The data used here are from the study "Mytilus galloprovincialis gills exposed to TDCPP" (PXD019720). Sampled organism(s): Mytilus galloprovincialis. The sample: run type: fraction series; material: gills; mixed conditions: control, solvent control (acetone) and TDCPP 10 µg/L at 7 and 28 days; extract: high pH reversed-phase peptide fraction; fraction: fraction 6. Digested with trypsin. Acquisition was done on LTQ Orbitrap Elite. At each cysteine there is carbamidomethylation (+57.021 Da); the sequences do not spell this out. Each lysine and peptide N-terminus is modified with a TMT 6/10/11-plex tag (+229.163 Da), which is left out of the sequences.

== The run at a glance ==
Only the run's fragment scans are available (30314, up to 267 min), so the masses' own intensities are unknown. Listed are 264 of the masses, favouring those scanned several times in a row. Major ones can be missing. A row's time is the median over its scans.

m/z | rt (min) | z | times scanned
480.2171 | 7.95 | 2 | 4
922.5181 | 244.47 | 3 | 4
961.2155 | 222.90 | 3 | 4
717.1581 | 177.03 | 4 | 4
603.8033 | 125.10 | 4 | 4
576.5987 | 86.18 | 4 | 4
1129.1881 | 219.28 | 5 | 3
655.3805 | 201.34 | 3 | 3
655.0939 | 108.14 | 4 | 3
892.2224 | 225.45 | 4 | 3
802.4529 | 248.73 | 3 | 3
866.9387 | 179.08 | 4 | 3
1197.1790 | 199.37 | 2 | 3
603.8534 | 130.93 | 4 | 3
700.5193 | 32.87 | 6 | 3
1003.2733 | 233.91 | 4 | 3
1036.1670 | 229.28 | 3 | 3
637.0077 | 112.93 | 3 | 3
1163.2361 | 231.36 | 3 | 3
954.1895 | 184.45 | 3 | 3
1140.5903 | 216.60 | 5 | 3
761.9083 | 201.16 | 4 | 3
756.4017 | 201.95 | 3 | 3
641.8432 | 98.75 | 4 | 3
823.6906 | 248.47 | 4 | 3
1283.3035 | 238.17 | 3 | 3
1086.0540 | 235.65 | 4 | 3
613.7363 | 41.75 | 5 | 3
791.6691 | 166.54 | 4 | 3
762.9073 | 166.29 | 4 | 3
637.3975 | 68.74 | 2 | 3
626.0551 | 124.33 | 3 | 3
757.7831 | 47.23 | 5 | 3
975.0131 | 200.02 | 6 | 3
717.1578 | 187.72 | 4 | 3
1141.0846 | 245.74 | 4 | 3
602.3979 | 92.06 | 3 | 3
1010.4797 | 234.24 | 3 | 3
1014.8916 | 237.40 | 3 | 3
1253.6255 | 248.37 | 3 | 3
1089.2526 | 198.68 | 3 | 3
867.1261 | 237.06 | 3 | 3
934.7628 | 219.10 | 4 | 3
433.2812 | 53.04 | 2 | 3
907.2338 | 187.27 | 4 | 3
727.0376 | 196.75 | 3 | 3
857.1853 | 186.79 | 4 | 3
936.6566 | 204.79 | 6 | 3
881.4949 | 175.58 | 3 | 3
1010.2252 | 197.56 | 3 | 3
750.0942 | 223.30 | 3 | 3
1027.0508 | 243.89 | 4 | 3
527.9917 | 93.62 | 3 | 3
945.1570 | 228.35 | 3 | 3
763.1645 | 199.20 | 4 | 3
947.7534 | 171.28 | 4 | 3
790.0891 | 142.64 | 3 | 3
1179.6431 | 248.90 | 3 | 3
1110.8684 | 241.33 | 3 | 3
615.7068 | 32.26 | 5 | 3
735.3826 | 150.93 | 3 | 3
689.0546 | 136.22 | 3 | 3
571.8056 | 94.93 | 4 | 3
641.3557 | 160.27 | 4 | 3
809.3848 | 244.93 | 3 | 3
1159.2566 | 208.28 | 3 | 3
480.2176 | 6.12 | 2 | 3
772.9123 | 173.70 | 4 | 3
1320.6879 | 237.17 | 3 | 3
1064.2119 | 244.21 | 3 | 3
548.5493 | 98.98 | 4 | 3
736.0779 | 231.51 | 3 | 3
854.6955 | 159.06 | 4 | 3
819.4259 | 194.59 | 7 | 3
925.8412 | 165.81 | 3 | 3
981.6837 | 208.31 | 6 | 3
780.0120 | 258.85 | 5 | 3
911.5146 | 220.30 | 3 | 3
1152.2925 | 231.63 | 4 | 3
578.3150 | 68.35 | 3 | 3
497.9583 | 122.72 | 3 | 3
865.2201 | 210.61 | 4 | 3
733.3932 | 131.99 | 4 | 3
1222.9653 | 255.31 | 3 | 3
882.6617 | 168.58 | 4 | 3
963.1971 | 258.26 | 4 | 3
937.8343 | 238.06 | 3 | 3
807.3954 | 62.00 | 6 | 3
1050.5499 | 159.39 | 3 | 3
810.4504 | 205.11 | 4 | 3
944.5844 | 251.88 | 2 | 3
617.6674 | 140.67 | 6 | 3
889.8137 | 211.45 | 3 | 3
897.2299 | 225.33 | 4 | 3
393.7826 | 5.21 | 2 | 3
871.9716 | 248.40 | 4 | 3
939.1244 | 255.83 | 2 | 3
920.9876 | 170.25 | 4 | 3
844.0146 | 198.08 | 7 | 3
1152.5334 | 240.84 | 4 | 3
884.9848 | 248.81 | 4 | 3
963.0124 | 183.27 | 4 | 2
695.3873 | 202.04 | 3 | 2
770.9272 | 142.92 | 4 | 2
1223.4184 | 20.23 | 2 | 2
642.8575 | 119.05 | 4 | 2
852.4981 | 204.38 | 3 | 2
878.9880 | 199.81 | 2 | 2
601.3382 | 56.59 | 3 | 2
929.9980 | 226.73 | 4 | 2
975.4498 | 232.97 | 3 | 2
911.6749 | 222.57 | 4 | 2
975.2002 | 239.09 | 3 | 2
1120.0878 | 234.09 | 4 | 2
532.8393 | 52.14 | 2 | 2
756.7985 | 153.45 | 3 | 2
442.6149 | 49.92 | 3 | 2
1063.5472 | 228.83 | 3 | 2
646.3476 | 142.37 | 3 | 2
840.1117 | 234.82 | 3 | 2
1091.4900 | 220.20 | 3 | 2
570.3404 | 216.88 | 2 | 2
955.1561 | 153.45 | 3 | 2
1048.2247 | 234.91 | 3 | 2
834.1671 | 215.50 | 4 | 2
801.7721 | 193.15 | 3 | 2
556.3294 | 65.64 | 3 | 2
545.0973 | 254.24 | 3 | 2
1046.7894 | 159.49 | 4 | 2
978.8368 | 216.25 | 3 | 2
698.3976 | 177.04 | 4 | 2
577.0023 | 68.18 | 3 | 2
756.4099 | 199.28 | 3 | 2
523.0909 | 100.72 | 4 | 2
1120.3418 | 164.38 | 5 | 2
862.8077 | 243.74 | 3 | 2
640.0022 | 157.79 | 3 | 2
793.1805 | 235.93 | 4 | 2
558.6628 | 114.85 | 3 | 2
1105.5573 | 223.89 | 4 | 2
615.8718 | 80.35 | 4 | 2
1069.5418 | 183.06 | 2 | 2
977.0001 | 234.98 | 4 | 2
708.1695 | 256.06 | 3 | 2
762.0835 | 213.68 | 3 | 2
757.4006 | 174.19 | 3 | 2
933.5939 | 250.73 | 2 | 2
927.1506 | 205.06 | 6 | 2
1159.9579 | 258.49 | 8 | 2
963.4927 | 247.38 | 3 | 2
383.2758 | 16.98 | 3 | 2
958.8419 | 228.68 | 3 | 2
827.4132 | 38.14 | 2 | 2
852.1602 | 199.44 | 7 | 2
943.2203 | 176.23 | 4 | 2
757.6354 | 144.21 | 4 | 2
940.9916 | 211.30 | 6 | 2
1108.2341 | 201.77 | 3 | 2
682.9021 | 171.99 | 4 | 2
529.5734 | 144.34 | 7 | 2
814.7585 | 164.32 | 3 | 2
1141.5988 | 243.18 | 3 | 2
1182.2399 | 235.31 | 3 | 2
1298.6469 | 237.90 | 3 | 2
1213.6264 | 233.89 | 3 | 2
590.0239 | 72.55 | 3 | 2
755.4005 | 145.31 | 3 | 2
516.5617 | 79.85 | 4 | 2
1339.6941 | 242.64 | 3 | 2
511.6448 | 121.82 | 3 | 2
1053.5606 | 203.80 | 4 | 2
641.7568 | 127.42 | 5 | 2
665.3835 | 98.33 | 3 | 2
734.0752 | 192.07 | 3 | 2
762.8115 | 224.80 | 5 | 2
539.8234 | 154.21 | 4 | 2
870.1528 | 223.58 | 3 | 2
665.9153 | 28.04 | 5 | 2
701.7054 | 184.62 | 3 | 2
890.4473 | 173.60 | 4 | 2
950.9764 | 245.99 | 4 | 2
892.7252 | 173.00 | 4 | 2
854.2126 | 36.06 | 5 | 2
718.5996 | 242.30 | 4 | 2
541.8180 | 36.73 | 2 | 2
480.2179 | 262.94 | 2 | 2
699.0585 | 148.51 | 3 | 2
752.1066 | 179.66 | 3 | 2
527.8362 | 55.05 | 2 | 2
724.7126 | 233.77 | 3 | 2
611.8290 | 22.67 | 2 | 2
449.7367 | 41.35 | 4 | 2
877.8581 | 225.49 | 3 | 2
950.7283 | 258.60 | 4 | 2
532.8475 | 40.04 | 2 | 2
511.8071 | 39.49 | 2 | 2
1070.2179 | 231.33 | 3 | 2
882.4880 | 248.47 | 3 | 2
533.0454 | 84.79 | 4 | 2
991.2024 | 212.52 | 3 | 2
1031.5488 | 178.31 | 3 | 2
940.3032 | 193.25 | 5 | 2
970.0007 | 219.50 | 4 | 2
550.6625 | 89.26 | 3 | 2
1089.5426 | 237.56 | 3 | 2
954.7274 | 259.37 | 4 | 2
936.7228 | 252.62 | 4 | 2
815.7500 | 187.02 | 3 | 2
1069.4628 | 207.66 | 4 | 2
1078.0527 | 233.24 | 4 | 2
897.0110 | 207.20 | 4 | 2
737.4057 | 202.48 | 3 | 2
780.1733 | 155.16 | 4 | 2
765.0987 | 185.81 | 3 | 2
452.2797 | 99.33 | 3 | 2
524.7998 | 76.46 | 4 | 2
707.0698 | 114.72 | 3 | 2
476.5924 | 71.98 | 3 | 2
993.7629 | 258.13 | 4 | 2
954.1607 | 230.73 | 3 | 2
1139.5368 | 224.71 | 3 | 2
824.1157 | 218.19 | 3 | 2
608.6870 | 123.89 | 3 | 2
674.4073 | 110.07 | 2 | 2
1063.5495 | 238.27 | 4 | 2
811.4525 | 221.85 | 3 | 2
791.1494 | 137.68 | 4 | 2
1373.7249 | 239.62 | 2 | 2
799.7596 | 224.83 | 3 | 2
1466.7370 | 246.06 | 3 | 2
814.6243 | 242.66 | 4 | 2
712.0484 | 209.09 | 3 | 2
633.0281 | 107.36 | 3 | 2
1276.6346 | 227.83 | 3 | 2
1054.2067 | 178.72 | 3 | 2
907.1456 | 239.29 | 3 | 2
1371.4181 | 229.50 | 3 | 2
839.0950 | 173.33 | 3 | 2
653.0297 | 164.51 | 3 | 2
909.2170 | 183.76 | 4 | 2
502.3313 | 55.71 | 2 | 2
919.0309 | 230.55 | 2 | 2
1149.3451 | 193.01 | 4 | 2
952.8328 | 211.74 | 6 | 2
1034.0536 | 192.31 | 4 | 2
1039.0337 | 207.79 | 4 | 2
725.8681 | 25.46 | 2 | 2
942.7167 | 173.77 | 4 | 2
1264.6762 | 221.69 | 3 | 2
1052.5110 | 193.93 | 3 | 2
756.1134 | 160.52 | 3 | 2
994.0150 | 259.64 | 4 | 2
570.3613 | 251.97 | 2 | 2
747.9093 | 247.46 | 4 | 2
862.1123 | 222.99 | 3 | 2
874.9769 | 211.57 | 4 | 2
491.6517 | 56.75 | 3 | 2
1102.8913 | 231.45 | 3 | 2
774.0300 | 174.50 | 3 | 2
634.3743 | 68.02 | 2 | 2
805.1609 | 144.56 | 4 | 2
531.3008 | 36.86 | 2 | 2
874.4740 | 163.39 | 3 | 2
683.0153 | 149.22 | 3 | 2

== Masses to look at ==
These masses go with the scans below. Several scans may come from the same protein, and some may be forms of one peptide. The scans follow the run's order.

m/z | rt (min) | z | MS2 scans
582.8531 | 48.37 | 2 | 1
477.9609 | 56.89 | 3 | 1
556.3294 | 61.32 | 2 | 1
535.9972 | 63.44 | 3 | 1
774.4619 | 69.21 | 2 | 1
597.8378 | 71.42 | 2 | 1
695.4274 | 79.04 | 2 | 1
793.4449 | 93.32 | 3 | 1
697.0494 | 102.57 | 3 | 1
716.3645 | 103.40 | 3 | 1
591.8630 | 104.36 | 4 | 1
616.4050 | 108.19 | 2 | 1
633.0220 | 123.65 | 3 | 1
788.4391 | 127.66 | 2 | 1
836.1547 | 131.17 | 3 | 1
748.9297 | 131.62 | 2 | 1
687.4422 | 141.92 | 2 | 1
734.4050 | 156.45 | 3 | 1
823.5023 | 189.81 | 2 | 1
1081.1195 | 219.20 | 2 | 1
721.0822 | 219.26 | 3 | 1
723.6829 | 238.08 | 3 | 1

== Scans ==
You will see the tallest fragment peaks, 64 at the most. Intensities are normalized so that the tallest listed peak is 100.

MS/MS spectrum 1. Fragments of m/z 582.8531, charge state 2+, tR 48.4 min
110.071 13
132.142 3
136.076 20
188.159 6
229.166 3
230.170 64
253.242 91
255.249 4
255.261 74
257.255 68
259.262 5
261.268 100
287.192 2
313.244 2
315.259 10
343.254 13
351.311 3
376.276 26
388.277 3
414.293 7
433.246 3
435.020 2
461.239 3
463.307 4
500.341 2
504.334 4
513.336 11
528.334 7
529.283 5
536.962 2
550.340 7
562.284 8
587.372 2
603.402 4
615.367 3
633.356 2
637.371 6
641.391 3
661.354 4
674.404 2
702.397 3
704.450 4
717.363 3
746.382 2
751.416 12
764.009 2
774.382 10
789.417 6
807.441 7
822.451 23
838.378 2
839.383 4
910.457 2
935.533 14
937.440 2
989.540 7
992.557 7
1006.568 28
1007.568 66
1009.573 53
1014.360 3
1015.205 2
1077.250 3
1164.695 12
Ions assigned: 376.276 = y1 +K, 463.307 = y2 +S, 550.340 = y3 +S, 637.371 = y4 +S, 751.416 = y5 +N, 822.451 = y6 +A, 343.254 = b1 +L, 414.293 = b2 +A, 528.334 = b3 +N, 615.367 = b4 +S, 702.397 = b5 +S, 315.259 = a1, 500.341 = a3, 587.372 = a4, 674.404 = a5, 1164.695 = p, 230.170 = whole tag
Plausible peptides: {"LANSSSK": "strong"}

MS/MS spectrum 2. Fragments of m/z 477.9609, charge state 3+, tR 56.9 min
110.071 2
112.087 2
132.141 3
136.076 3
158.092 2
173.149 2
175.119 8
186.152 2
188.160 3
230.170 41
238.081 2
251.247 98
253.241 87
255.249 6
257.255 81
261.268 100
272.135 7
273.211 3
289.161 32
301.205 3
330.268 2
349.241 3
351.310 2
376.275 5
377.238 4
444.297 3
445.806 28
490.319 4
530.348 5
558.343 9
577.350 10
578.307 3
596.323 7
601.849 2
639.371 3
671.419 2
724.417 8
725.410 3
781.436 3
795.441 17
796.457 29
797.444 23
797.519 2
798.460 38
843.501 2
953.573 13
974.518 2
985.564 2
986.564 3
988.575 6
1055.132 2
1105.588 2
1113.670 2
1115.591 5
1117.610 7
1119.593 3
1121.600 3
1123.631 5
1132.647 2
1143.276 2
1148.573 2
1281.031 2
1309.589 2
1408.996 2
Ions assigned: 175.119 = y1 +R, 289.161 = y2 +N, 301.205 = b1 +A, 558.343 = b4 +SGI, 158.092 = y1-NH3, 272.135 = y2-NH3, 273.211 = a1, 530.348 = a4, 112.087 = imm. R-NH3, 230.170 = whole tag
Plausible peptides: {"ASGIIKDNR": "strong"}

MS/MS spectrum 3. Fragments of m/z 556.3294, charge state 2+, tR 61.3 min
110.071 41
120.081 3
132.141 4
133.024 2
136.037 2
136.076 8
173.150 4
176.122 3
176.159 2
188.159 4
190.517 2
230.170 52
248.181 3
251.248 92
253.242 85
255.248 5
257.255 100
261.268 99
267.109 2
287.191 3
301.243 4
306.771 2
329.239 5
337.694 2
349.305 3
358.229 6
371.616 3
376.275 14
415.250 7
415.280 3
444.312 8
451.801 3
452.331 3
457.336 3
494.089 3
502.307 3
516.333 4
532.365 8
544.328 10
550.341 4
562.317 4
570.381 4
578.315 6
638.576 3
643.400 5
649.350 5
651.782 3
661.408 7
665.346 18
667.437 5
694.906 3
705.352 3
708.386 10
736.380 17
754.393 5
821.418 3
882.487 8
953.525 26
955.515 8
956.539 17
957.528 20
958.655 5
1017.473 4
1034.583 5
Ions assigned: 376.275 = y1 +K, 550.341 = y3 +SS, 287.191 = b1 +G, 415.250 = b3 +GA, 562.317 = b4 +F, 649.350 = b5 +S, 736.380 = b6 +S, 708.386 = a6, 120.081 = imm. F, 230.170 = whole tag
Plausible peptides: {"GGAFSSK": "strong"}

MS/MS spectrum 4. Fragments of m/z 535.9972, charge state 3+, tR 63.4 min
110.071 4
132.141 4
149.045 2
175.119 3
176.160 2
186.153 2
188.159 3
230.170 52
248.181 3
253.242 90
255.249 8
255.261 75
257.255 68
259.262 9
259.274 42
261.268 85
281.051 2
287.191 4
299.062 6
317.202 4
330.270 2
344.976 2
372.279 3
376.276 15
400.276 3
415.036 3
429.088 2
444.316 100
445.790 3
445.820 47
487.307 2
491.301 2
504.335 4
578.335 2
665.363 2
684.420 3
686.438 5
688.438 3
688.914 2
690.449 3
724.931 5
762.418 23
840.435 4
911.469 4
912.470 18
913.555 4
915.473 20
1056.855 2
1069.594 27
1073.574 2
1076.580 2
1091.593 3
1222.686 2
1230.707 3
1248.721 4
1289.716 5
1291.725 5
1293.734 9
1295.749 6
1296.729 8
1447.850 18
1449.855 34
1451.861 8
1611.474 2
Ions assigned: 376.276 = y1 +K, 491.301 = y2 +D, 578.335 = y3 +S, 665.363 = y4 +S, 762.418 = y5 +P, 287.191 = b1 +G, 400.276 = b2 +L, 487.307 = b3 +S, 1230.707 = b8, 372.279 = a2, 230.170 = whole tag
Plausible peptides: {"GLSKPSSDK": "strong"}

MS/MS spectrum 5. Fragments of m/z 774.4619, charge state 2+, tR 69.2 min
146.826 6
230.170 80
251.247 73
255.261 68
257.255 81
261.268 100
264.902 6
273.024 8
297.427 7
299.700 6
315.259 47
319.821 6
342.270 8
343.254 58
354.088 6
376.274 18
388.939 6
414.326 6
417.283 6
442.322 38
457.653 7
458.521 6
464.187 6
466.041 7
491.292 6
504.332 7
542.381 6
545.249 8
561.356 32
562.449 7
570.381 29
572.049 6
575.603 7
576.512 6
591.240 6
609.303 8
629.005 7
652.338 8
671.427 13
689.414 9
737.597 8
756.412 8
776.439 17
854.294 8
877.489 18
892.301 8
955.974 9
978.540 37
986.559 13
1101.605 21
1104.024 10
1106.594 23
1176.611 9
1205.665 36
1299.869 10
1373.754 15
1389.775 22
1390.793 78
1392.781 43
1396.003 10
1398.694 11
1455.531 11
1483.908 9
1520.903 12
Ions assigned: 376.274 = y1 +K, 504.332 = y3 +GA, 561.356 = y4 +G, 689.414 = y5 +Q, 776.439 = y6 +S, 877.489 = y7 +T, 978.540 = y8 +T, 1106.594 = y9 +Q, 1205.665 = y10 +V, 343.254 = b1 +I, 442.322 = b2 +V, 570.381 = b3 +Q, 671.427 = b4 +T, 1101.605 = b9, 315.259 = a1, 414.326 = a2, 542.381 = a3, 230.170 = whole tag
Plausible peptides: {"IVQTTSQGGAK": "very strong"}

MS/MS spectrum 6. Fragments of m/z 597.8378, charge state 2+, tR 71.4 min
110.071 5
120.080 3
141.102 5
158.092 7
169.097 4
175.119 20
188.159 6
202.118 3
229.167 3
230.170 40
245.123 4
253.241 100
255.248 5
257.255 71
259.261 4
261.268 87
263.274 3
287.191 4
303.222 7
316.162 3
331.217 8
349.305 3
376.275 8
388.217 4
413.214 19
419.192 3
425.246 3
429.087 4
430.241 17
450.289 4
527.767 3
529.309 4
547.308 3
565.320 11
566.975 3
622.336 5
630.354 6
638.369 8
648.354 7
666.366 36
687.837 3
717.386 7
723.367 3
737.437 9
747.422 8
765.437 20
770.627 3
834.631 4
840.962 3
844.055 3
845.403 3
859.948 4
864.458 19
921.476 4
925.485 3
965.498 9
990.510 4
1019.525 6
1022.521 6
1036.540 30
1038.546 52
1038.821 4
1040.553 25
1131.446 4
Ions assigned: 175.119 = y1 +R, 430.241 = y4 +PAS, 529.309 = y5 +V, 630.354 = y6 +T, 717.386 = y7 +S, 864.458 = y8 +F, 331.217 = b1 +T, 565.320 = b3 +FS, 666.366 = b4 +T, 765.437 = b5 +V, 158.092 = y1-NH3, 245.123 = y2-NH3, 316.162 = y3-NH3, 413.214 = y4-NH3, 547.308 = b3-H2O, 648.354 = b4-H2O, 747.422 = b5-H2O, 303.222 = a1, 450.289 = a2, 638.369 = a4, 737.437 = a5, 120.080 = imm. F, 230.170 = whole tag
Plausible peptides: {"TFSTVPASR": "very strong"}

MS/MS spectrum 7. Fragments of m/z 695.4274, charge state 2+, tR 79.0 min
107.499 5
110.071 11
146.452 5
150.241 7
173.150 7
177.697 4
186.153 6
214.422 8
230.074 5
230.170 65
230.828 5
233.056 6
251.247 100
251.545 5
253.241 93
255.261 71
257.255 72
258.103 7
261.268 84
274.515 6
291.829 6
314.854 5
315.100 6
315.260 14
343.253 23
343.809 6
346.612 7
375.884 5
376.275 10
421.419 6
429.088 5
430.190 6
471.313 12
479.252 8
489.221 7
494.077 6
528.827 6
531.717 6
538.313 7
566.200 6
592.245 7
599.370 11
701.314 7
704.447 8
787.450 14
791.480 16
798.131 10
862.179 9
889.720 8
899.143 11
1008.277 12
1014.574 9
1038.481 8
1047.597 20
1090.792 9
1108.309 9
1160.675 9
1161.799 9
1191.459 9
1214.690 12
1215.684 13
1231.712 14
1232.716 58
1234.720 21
Ions assigned: 376.275 = y1 +K, 704.447 = y4 +TLN, 791.480 = y5 +S, 1047.597 = y7 +QQ, 343.253 = b1 +I, 471.313 = b2 +Q, 599.370 = b3 +Q, 787.450 = b5 +ST, 1014.574 = b7 +LN, 315.260 = a1, 230.170 = whole tag
Plausible peptides: {"IQQSTLNK": "strong"}

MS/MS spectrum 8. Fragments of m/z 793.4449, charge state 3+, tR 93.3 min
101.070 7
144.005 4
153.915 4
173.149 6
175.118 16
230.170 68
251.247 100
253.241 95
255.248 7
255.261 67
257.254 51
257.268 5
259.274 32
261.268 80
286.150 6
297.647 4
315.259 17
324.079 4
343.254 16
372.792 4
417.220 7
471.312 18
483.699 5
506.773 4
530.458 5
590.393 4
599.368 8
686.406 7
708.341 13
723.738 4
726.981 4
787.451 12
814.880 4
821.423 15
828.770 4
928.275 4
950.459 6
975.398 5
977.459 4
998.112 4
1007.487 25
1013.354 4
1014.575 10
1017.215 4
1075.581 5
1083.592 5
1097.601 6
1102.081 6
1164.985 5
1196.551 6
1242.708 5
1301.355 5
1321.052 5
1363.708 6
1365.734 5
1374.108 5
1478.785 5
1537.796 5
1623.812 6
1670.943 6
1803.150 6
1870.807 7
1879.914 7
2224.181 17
Relative to scan 7, this peptide measures about 988.47 Da heavier. Recurring here: scan 7's b1, b2, b3, b5 and b7.
Ions assigned: 175.118 = y1 +R, 417.220 = y3 +NQ, 708.341 = y5 +QY, 821.423 = y6 +I, 950.459 = y7 +E, 1007.487 = y8 +G, 1478.785 = y10 +NK, 343.254 = b1 +I, 471.312 = b2 +Q, 599.368 = b3 +Q, 686.406 = b4 +S, 787.451 = b5 +T, 1014.575 = b7 +LN, 286.150 = y2-NH3, 315.259 = a1, 101.070 = imm. Q, 230.170 = whole tag
Plausible peptides: {"IQQSTLNKGEIQYNQR": "very strong"}

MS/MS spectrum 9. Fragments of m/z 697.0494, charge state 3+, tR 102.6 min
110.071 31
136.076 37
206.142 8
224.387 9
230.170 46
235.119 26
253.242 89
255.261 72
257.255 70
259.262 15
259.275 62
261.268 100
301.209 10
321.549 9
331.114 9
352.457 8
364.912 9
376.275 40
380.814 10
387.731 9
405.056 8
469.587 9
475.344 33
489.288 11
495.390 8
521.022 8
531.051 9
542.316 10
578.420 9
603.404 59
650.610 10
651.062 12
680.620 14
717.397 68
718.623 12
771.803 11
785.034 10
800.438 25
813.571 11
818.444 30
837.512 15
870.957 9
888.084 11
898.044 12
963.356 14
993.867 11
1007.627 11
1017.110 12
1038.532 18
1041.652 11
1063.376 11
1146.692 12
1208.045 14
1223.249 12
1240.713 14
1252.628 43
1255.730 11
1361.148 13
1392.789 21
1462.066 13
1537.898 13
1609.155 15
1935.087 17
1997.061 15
Ions assigned: 376.275 = y1 +K, 475.344 = y2 +V, 603.404 = y3 +Q, 837.512 = y5 +PH, 301.209 = b1 +A, 489.288 = b3 +ST, 717.397 = b5 +LD, 818.444 = b6 +T, 1038.532 = b8 +YG, 1252.628 = b10 +VD, 800.438 = b6-H2O, 110.071 = imm. H, 136.076 = imm. Y, 230.170 = whole tag
Plausible peptides: {"ASTLDTYGVDPHQVK": "very strong"}

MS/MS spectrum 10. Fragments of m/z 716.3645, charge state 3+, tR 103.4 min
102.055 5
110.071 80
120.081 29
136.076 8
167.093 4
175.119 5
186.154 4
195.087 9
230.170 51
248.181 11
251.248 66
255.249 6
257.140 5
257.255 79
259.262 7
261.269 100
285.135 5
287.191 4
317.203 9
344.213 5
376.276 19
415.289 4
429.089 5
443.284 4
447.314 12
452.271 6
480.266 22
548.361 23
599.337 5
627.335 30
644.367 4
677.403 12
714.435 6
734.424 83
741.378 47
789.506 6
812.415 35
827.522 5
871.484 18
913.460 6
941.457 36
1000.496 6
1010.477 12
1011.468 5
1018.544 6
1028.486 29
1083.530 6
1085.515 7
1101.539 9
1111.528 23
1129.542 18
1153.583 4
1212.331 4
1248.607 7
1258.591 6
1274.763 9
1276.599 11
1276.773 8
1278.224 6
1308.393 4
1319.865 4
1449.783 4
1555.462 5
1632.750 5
Ions assigned: 376.276 = y1 +K, 447.314 = y2 +A, 548.361 = y3 +T, 677.403 = y4 +E, 734.424 = y5 +G, 871.484 = y6 +H, 1018.544 = y7 +F, 317.203 = b1 +S, 480.266 = b2 +Y, 627.335 = b3 +F, 741.378 = b4 +N, 812.415 = b5 +A, 941.457 = b6 +E, 1028.486 = b7 +S, 1129.542 = b8 +T, 1276.599 = b9 +F, 1010.477 = b7-H2O, 1011.468 = b7-NH3, 1111.528 = b8-H2O, 1258.591 = b9-H2O, 452.271 = a2, 599.337 = a3, 913.460 = a6, 1000.496 = a7, 1101.539 = a8, 1248.607 = a9, 167.093 = int(HG-CO), 195.087 = int(HG), 257.140 = int(FH-CO), 285.135 = int(FH), 102.055 = imm. E, 110.071 = imm. H, 120.081 = imm. F, 136.076 = imm. Y, 230.170 = whole tag
Plausible peptides: {"SYFNAESTFHGETAK": "very strong"}

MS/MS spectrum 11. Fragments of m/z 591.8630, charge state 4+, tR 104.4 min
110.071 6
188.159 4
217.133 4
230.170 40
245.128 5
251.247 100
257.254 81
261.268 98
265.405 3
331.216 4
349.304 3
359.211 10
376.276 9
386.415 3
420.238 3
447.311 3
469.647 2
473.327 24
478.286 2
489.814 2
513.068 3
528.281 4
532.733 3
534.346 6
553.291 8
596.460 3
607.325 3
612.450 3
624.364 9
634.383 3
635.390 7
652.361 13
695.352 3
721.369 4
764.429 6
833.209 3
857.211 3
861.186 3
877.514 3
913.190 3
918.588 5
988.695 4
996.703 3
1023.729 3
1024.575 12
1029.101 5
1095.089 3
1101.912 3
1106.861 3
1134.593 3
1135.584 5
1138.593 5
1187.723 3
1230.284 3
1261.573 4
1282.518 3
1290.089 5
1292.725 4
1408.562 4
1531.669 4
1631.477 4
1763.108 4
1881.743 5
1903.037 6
Ions assigned: 376.276 = y1 +K, 473.327 = y2 +P, 1187.723 = y6, 359.211 = b1 +E, 607.325 = b3 +FT, 721.369 = b4 +N, 1292.725 = b7 +KVD, 635.390 = y7-NH3 2+, 331.216 = a1, 478.286 = a2, 230.170 = whole tag
Plausible peptides: {"EFTNKVDLEKPK": "strong"}

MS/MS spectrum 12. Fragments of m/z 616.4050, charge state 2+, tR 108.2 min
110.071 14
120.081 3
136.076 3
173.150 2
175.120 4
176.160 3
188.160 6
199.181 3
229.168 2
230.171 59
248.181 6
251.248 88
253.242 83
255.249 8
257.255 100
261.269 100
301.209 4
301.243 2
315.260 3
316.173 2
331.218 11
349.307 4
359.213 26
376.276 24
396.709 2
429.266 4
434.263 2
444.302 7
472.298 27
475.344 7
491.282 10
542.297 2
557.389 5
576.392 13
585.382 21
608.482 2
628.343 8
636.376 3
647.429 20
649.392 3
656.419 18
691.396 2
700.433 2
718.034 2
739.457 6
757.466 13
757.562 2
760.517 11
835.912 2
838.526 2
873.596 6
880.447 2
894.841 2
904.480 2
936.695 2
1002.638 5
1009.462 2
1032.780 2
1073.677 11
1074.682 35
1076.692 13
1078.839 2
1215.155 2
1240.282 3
Ions assigned: 376.276 = y1 +K, 475.344 = y2 +V, 576.392 = y3 +T, 647.429 = y4 +A, 760.517 = y5 +I, 873.596 = y6 +L, 359.213 = b1 +E, 472.298 = b2 +L, 585.382 = b3 +I, 656.419 = b4 +A, 757.466 = b5 +T, 739.457 = b5-H2O, 838.526 = b6-H2O, 331.218 = a1, 444.302 = a2, 557.389 = a3, 230.171 = whole tag
Plausible peptides: {"ELIATVK": "very strong"}

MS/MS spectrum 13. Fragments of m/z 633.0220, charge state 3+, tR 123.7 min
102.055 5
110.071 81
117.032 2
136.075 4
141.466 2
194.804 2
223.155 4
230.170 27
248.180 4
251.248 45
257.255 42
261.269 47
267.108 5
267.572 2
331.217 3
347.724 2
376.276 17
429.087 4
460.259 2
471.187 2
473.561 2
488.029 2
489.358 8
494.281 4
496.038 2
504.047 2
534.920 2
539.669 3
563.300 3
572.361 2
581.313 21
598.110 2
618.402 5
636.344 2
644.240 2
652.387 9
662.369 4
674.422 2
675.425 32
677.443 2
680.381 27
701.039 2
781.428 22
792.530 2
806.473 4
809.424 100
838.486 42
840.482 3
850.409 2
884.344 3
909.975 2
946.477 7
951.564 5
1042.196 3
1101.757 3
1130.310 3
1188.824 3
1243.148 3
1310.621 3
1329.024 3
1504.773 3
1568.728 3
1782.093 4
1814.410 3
Ions assigned: 376.276 = y1 +K, 489.358 = y2 +L, 618.402 = y3 +E, 675.425 = y4 +G, 838.486 = y5 +Y, 951.564 = y6 +I, 331.217 = b1 +T, 494.281 = b2 +Y, 581.313 = b3 +S, 680.381 = b4 +V, 809.424 = b5 +E, 946.477 = b6 +H, 563.300 = b3-H2O, 662.369 = b4-H2O, 652.387 = a4, 781.428 = a5, 267.108 = int(EH), 102.055 = imm. E, 110.071 = imm. H, 136.075 = imm. Y, 230.170 = whole tag
Plausible peptides: {"TYSVEHIYGELK": "very strong"}

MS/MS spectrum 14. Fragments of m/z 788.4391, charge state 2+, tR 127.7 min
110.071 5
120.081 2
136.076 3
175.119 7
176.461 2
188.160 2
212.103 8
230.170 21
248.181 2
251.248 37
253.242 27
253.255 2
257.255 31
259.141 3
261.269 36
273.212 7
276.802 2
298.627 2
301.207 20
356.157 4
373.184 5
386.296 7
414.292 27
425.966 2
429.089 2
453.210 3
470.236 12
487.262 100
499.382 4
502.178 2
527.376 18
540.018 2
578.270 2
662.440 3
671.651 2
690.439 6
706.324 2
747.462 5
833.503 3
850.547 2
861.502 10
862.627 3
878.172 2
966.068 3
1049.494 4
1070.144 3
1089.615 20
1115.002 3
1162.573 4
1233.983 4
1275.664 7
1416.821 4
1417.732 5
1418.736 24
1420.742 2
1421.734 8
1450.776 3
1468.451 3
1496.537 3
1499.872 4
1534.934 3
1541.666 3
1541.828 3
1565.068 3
Ions assigned: 175.119 = y1 +R, 487.262 = y4 +PNT, 1049.494 = y9, 1275.664 = y11 +LL, 301.207 = b1 +A, 414.292 = b2 +L, 527.376 = b3 +L, 690.439 = b4 +Y, 747.462 = b5 +G, 861.502 = b6 +N, 1089.615 = b8 +LD, 259.141 = y2-NH3, 373.184 = y3-NH3, 470.236 = y4-NH3, 273.212 = a1, 386.296 = a2, 499.382 = a3, 662.440 = a4, 833.503 = a6, 212.103 = int(PN), 136.076 = imm. Y, 230.170 = whole tag
Plausible peptides: {"ALLYGNLDPNTR": "very strong"}

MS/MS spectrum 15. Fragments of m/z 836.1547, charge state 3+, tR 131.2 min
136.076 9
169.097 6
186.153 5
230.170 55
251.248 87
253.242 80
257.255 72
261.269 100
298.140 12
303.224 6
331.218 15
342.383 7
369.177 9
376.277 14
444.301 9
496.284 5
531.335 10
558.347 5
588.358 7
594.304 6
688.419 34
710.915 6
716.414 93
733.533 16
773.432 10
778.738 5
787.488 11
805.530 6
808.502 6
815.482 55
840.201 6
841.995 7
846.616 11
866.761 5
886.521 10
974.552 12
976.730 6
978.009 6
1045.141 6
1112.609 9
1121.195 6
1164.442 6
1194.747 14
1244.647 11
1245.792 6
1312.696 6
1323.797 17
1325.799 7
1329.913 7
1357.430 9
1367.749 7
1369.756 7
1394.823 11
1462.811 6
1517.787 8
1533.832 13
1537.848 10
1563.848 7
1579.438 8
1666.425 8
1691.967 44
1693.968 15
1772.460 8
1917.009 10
Ions assigned: 376.277 = y1 +K, 733.533 = y2 +K, 846.616 = y3 +L, 1194.747 = y6 +SNF, 1323.797 = y7 +E, 1394.823 = y8 +A, 1691.967 = y11 +PAE, 331.218 = b1 +T, 444.301 = b2 +L, 531.335 = b3 +S, 588.358 = b4 +G, 716.414 = b5 +Q, 815.482 = b6 +V, 1112.609 = b9 +PAE, 1312.696 = b11 +AE, 303.224 = a1, 688.419 = a5, 787.488 = a6, 298.140 = int(PAE), 369.177 = int(PAEA), 230.170 = whole tag
Plausible peptides: {"TLSGQVPAEAESNFLKK": "very strong"}

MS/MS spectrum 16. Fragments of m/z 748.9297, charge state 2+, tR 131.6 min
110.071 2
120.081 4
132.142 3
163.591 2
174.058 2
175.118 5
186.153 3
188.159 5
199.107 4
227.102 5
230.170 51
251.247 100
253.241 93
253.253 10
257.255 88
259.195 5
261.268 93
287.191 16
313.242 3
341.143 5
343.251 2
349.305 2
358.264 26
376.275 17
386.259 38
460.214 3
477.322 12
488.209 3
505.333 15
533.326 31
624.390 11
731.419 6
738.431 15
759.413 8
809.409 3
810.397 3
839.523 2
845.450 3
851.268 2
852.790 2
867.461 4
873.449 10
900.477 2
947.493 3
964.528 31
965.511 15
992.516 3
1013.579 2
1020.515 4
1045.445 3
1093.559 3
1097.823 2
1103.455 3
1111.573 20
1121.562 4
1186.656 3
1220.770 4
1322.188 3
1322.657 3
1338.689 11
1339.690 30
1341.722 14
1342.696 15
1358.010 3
Ions assigned: 376.275 = y1 +K, 477.322 = y2 +T, 624.390 = y3 +F, 738.431 = y4 +N, 964.528 = y6 +PE, 287.191 = b1 +G, 386.259 = b2 +V, 533.326 = b3 +F, 759.413 = b5 +PE, 947.493 = y6-NH3, 259.195 = a1, 358.264 = a2, 505.333 = a3, 341.143 = int(PEN), 488.209 = int(FPEN), 120.081 = imm. F, 230.170 = whole tag
Plausible peptides: {"GVFPENFTK": "very strong"}

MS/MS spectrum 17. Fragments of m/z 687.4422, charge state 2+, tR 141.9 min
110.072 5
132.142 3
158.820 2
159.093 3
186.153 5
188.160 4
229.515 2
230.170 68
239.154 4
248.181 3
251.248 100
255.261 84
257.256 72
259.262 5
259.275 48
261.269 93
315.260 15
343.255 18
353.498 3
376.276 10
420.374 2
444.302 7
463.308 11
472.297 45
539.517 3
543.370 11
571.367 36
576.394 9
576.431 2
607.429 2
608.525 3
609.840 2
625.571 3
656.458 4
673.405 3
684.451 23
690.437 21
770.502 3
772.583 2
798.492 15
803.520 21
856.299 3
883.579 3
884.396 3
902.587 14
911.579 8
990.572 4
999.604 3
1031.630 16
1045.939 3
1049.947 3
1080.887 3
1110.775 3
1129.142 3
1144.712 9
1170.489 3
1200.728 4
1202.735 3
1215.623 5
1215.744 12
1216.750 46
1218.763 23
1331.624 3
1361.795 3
Ions assigned: 376.276 = y1 +K, 463.308 = y2 +S, 576.394 = y3 +L, 690.437 = y4 +N, 803.520 = y5 +I, 902.587 = y6 +V, 1031.630 = y7 +E, 343.255 = b1 +L, 472.297 = b2 +E, 571.367 = b3 +V, 684.451 = b4 +I, 798.492 = b5 +N, 911.579 = b6 +L, 673.405 = y4-NH3, 315.260 = a1, 444.302 = a2, 543.370 = a3, 656.458 = a4, 770.502 = a5, 883.579 = a6, 230.170 = whole tag
Plausible peptides: {"LEVINLSK": "very strong"}

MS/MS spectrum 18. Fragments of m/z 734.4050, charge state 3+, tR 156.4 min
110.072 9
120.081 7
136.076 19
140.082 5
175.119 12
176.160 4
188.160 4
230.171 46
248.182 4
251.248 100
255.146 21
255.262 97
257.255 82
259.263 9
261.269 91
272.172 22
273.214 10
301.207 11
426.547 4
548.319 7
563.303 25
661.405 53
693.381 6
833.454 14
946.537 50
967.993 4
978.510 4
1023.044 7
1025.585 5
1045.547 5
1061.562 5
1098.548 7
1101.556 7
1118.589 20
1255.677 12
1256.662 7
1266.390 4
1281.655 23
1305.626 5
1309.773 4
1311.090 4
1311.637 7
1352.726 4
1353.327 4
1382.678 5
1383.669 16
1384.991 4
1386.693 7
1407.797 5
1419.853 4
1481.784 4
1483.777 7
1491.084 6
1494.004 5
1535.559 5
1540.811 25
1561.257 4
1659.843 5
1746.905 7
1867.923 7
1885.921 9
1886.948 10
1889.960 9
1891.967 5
Ions assigned: 175.119 = y1 +R, 272.172 = y2 +P, 548.319 = y4 +YI, 661.405 = y5 +I, 833.454 = y7 +GD, 946.537 = y8 +I, 1061.562 = y9 +D, 1118.589 = y10 +G, 1281.655 = y11 +Y, 301.207 = b1 +A, 563.303 = b3 +FD, 1255.677 = b7, 1540.811 = b10 +IGD, 255.146 = y2-NH3, 1101.556 = y10-NH3, 273.214 = a1, 693.381 = int(DKYG), 120.081 = imm. F, 136.076 = imm. Y, 230.171 = whole tag
Plausible peptides: {"AFDKYGDIGDIYIPR": "very strong"}

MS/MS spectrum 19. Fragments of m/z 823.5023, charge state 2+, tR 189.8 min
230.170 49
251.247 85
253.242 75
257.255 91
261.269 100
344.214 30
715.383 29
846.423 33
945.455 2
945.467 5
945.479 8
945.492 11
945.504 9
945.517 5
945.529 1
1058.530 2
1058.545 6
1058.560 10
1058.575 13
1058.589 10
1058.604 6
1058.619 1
Ions assigned: 344.214 = b1 +N, 715.383 = b4 +IEE, 846.423 = b5 +M, 945.492 = b6 +V, 1058.575 = b7 +L, 230.170 = whole tag
Plausible peptides: {"NIEEMVLVLK": "very strong"}

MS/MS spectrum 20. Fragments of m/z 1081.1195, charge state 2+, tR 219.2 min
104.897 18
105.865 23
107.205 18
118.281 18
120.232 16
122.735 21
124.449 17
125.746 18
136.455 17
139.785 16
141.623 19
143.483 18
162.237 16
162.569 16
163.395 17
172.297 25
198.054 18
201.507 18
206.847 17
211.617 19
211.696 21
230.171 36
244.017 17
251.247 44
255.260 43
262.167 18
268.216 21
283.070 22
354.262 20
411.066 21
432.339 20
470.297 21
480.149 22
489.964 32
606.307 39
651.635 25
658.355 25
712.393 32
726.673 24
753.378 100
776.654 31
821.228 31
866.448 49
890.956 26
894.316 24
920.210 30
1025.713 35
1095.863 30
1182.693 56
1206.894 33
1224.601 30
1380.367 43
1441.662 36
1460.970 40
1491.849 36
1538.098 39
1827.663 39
Ions assigned: 1182.693 = y9, 606.307 = b3 +NFD, 753.378 = b4 +F, 866.448 = b5 +L, 230.171 = whole tag
Plausible peptides: {"NFDFLIPDAPELIAK": "strong"}

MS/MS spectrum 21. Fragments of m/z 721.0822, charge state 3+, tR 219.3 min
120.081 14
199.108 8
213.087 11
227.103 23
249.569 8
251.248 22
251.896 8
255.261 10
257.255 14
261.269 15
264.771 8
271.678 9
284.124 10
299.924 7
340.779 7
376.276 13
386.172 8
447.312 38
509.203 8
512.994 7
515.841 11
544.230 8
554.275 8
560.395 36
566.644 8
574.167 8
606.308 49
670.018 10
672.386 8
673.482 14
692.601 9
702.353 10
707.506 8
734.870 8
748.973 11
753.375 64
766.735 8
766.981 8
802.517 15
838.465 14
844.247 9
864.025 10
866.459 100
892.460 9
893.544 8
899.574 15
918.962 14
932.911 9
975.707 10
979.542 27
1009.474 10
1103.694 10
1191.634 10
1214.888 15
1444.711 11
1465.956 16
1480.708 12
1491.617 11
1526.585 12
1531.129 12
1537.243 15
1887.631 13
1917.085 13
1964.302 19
Same neutral mass as scan 20, at another charge and at about the same time. Shared peaks include that scan's b3, b4 and b5.
Ions assigned: 376.276 = y1 +K, 447.312 = y2 +A, 560.395 = y3 +I, 673.482 = y4 +L, 802.517 = y5 +E, 899.574 = y6 +P, 606.308 = b3 +NFD, 753.375 = b4 +F, 866.459 = b5 +L, 979.542 = b6 +I, 838.465 = a5, 199.108 = int(PE-CO), 213.087 = int(PD), 227.103 = int(PE), 284.124 = int(PDA), 120.081 = imm. F
Plausible peptides: {"NFDFLIPDAPELIAK": "very strong"}

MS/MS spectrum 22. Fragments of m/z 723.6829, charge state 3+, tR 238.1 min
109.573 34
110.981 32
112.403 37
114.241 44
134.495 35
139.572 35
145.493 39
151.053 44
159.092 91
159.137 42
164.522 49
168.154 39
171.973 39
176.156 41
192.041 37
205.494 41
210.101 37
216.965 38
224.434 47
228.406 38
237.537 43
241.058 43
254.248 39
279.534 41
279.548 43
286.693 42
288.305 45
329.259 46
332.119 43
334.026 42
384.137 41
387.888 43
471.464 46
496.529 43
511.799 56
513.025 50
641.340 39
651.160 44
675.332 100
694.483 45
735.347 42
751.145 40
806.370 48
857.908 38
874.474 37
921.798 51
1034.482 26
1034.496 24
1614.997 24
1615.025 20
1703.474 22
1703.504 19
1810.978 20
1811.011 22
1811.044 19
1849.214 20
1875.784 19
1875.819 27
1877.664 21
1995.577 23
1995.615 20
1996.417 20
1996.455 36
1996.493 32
Ions assigned: 735.347 = y7, 1034.496 = y9 +WI, 675.332 = b4, 806.370 = b5 +M, 1034.482 = b7 +LD, 159.092 = imm. W
Plausible peptides: {"VACDMLDTWIDSVAMGR": "moderate"}

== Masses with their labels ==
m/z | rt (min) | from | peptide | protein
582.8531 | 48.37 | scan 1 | LANSSSK | Cullin-1 (A0A8B6H982)
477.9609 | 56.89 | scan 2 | ASGIIKDNR | DEP domain-containing protein (A0A8B6E0F9)
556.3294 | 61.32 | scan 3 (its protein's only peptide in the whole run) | GGAFSSK | Connector enhancer of kinase suppressor of ras 2 (A0A8B6CGA2) (rests on one peptide)
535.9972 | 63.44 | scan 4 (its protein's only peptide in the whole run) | GLSKPSSDK | Apextrin C-terminal domain-containing protein (A0A8B6CLY7) (rests on one peptide)
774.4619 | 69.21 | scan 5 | IVQTTSQGGAK | Dynein heavy chain 1, cytosolic (A0A8B6BRE7)
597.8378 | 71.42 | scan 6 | TFSTVPASR | Dynein heavy chain 1, cytosolic (A0A8B6BRE7)
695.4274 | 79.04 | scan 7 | IQQSTLNK | Cilia- and flagella-associated protein 58 central coiled coil domain-containing protein (A0A8B6DNA9)
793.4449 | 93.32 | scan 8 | IQQSTLNKGEIQYNQR | Cilia- and flagella-associated protein 58 central coiled coil domain-containing protein (A0A8B6DNA9)
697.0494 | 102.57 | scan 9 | ASTLDTYGVDPHQVK | FERM domain-containing protein (A0A8B6CA82)
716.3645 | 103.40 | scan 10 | SYFNAESTFHGETAK | Amphiphysin (A0A8B6E4C0)
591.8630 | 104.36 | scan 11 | EFTNKVDLEKPK | Dynein heavy chain 1, cytosolic (A0A8B6BRE7)
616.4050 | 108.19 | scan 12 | ELIATVK | Flotillin (A0A8B6BIE8)
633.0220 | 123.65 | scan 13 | TYSVEHIYGELK | DEP domain-containing protein (A0A8B6E0F9)
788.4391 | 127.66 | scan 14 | ALLYGNLDPNTR | Dynein heavy chain 1, cytosolic (A0A8B6BRE7)
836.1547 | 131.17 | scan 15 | TLSGQVPAEAESNFLKK | FERM domain-containing protein (A0A8B6CA82)
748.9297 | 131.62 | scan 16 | GVFPENFTK | Amphiphysin (A0A8B6E4C0)
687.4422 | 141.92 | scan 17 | LEVINLSK | Cilia- and flagella-associated protein 58 central coiled coil domain-containing protein (A0A8B6DNA9)
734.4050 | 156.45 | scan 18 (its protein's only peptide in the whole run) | AFDKYGDIGDIYIPR | Splicing factor, arginine/serine-rich 2 (A0A8B6D9Q5) (rests on one peptide)
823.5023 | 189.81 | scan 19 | NIEEMVLVLK | Coatomer subunit beta (A0A8B6F1F4)
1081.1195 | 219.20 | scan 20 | NFDFLIPDAPELIAK | Coatomer subunit beta (A0A8B6F1F4)
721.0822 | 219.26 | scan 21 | NFDFLIPDAPELIAK | Coatomer subunit beta (A0A8B6F1F4)
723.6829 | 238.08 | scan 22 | VACDMLDTWIDSVAMGR (uncertain) | Dynein heavy chain 1, cytosolic (A0A8B6BRE7), if the peptide is right

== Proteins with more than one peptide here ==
- Scans 2 and 13: 2 peptides of DEP domain-containing protein (MGAL_10B033962, A0A8B6E0F9). These scans cover residues 175-183 and 429-440 of its 521 residues.
- Scans 5, 6, 11 and 14: 4 peptides of Dynein heavy chain 1, cytosolic (MGAL_10B028898, A0A8B6BRE7). These scans cover residues 357-368, 1200-1211, 2259-2267 and 2598-2608 of its 2755 residues. Scan 22 may belong here too.
- Scans 7, 8 and 17: 3 peptides of Cilia- and flagella-associated protein 58 central coiled coil domain-containing protein (MGAL_10B051439, A0A8B6DNA9). These scans cover residues 126-133 and 634-649 of its 876 residues.
- Scans 9 and 15: 2 peptides of FERM domain-containing protein (MGAL_10B020586, A0A8B6CA82). These scans cover residues 180-211 of its 650 residues.
- Scans 10 and 16: 2 peptides of Amphiphysin (MGAL_10B030409, A0A8B6E4C0). These scans cover residues 139-153 and 524-532 of its 534 residues.
- Scans 19, 20 and 21: 2 peptides of Coatomer subunit beta (MGAL_10B014351, A0A8B6F1F4). These scans cover residues 186-200 and 373-382 of its 977 residues.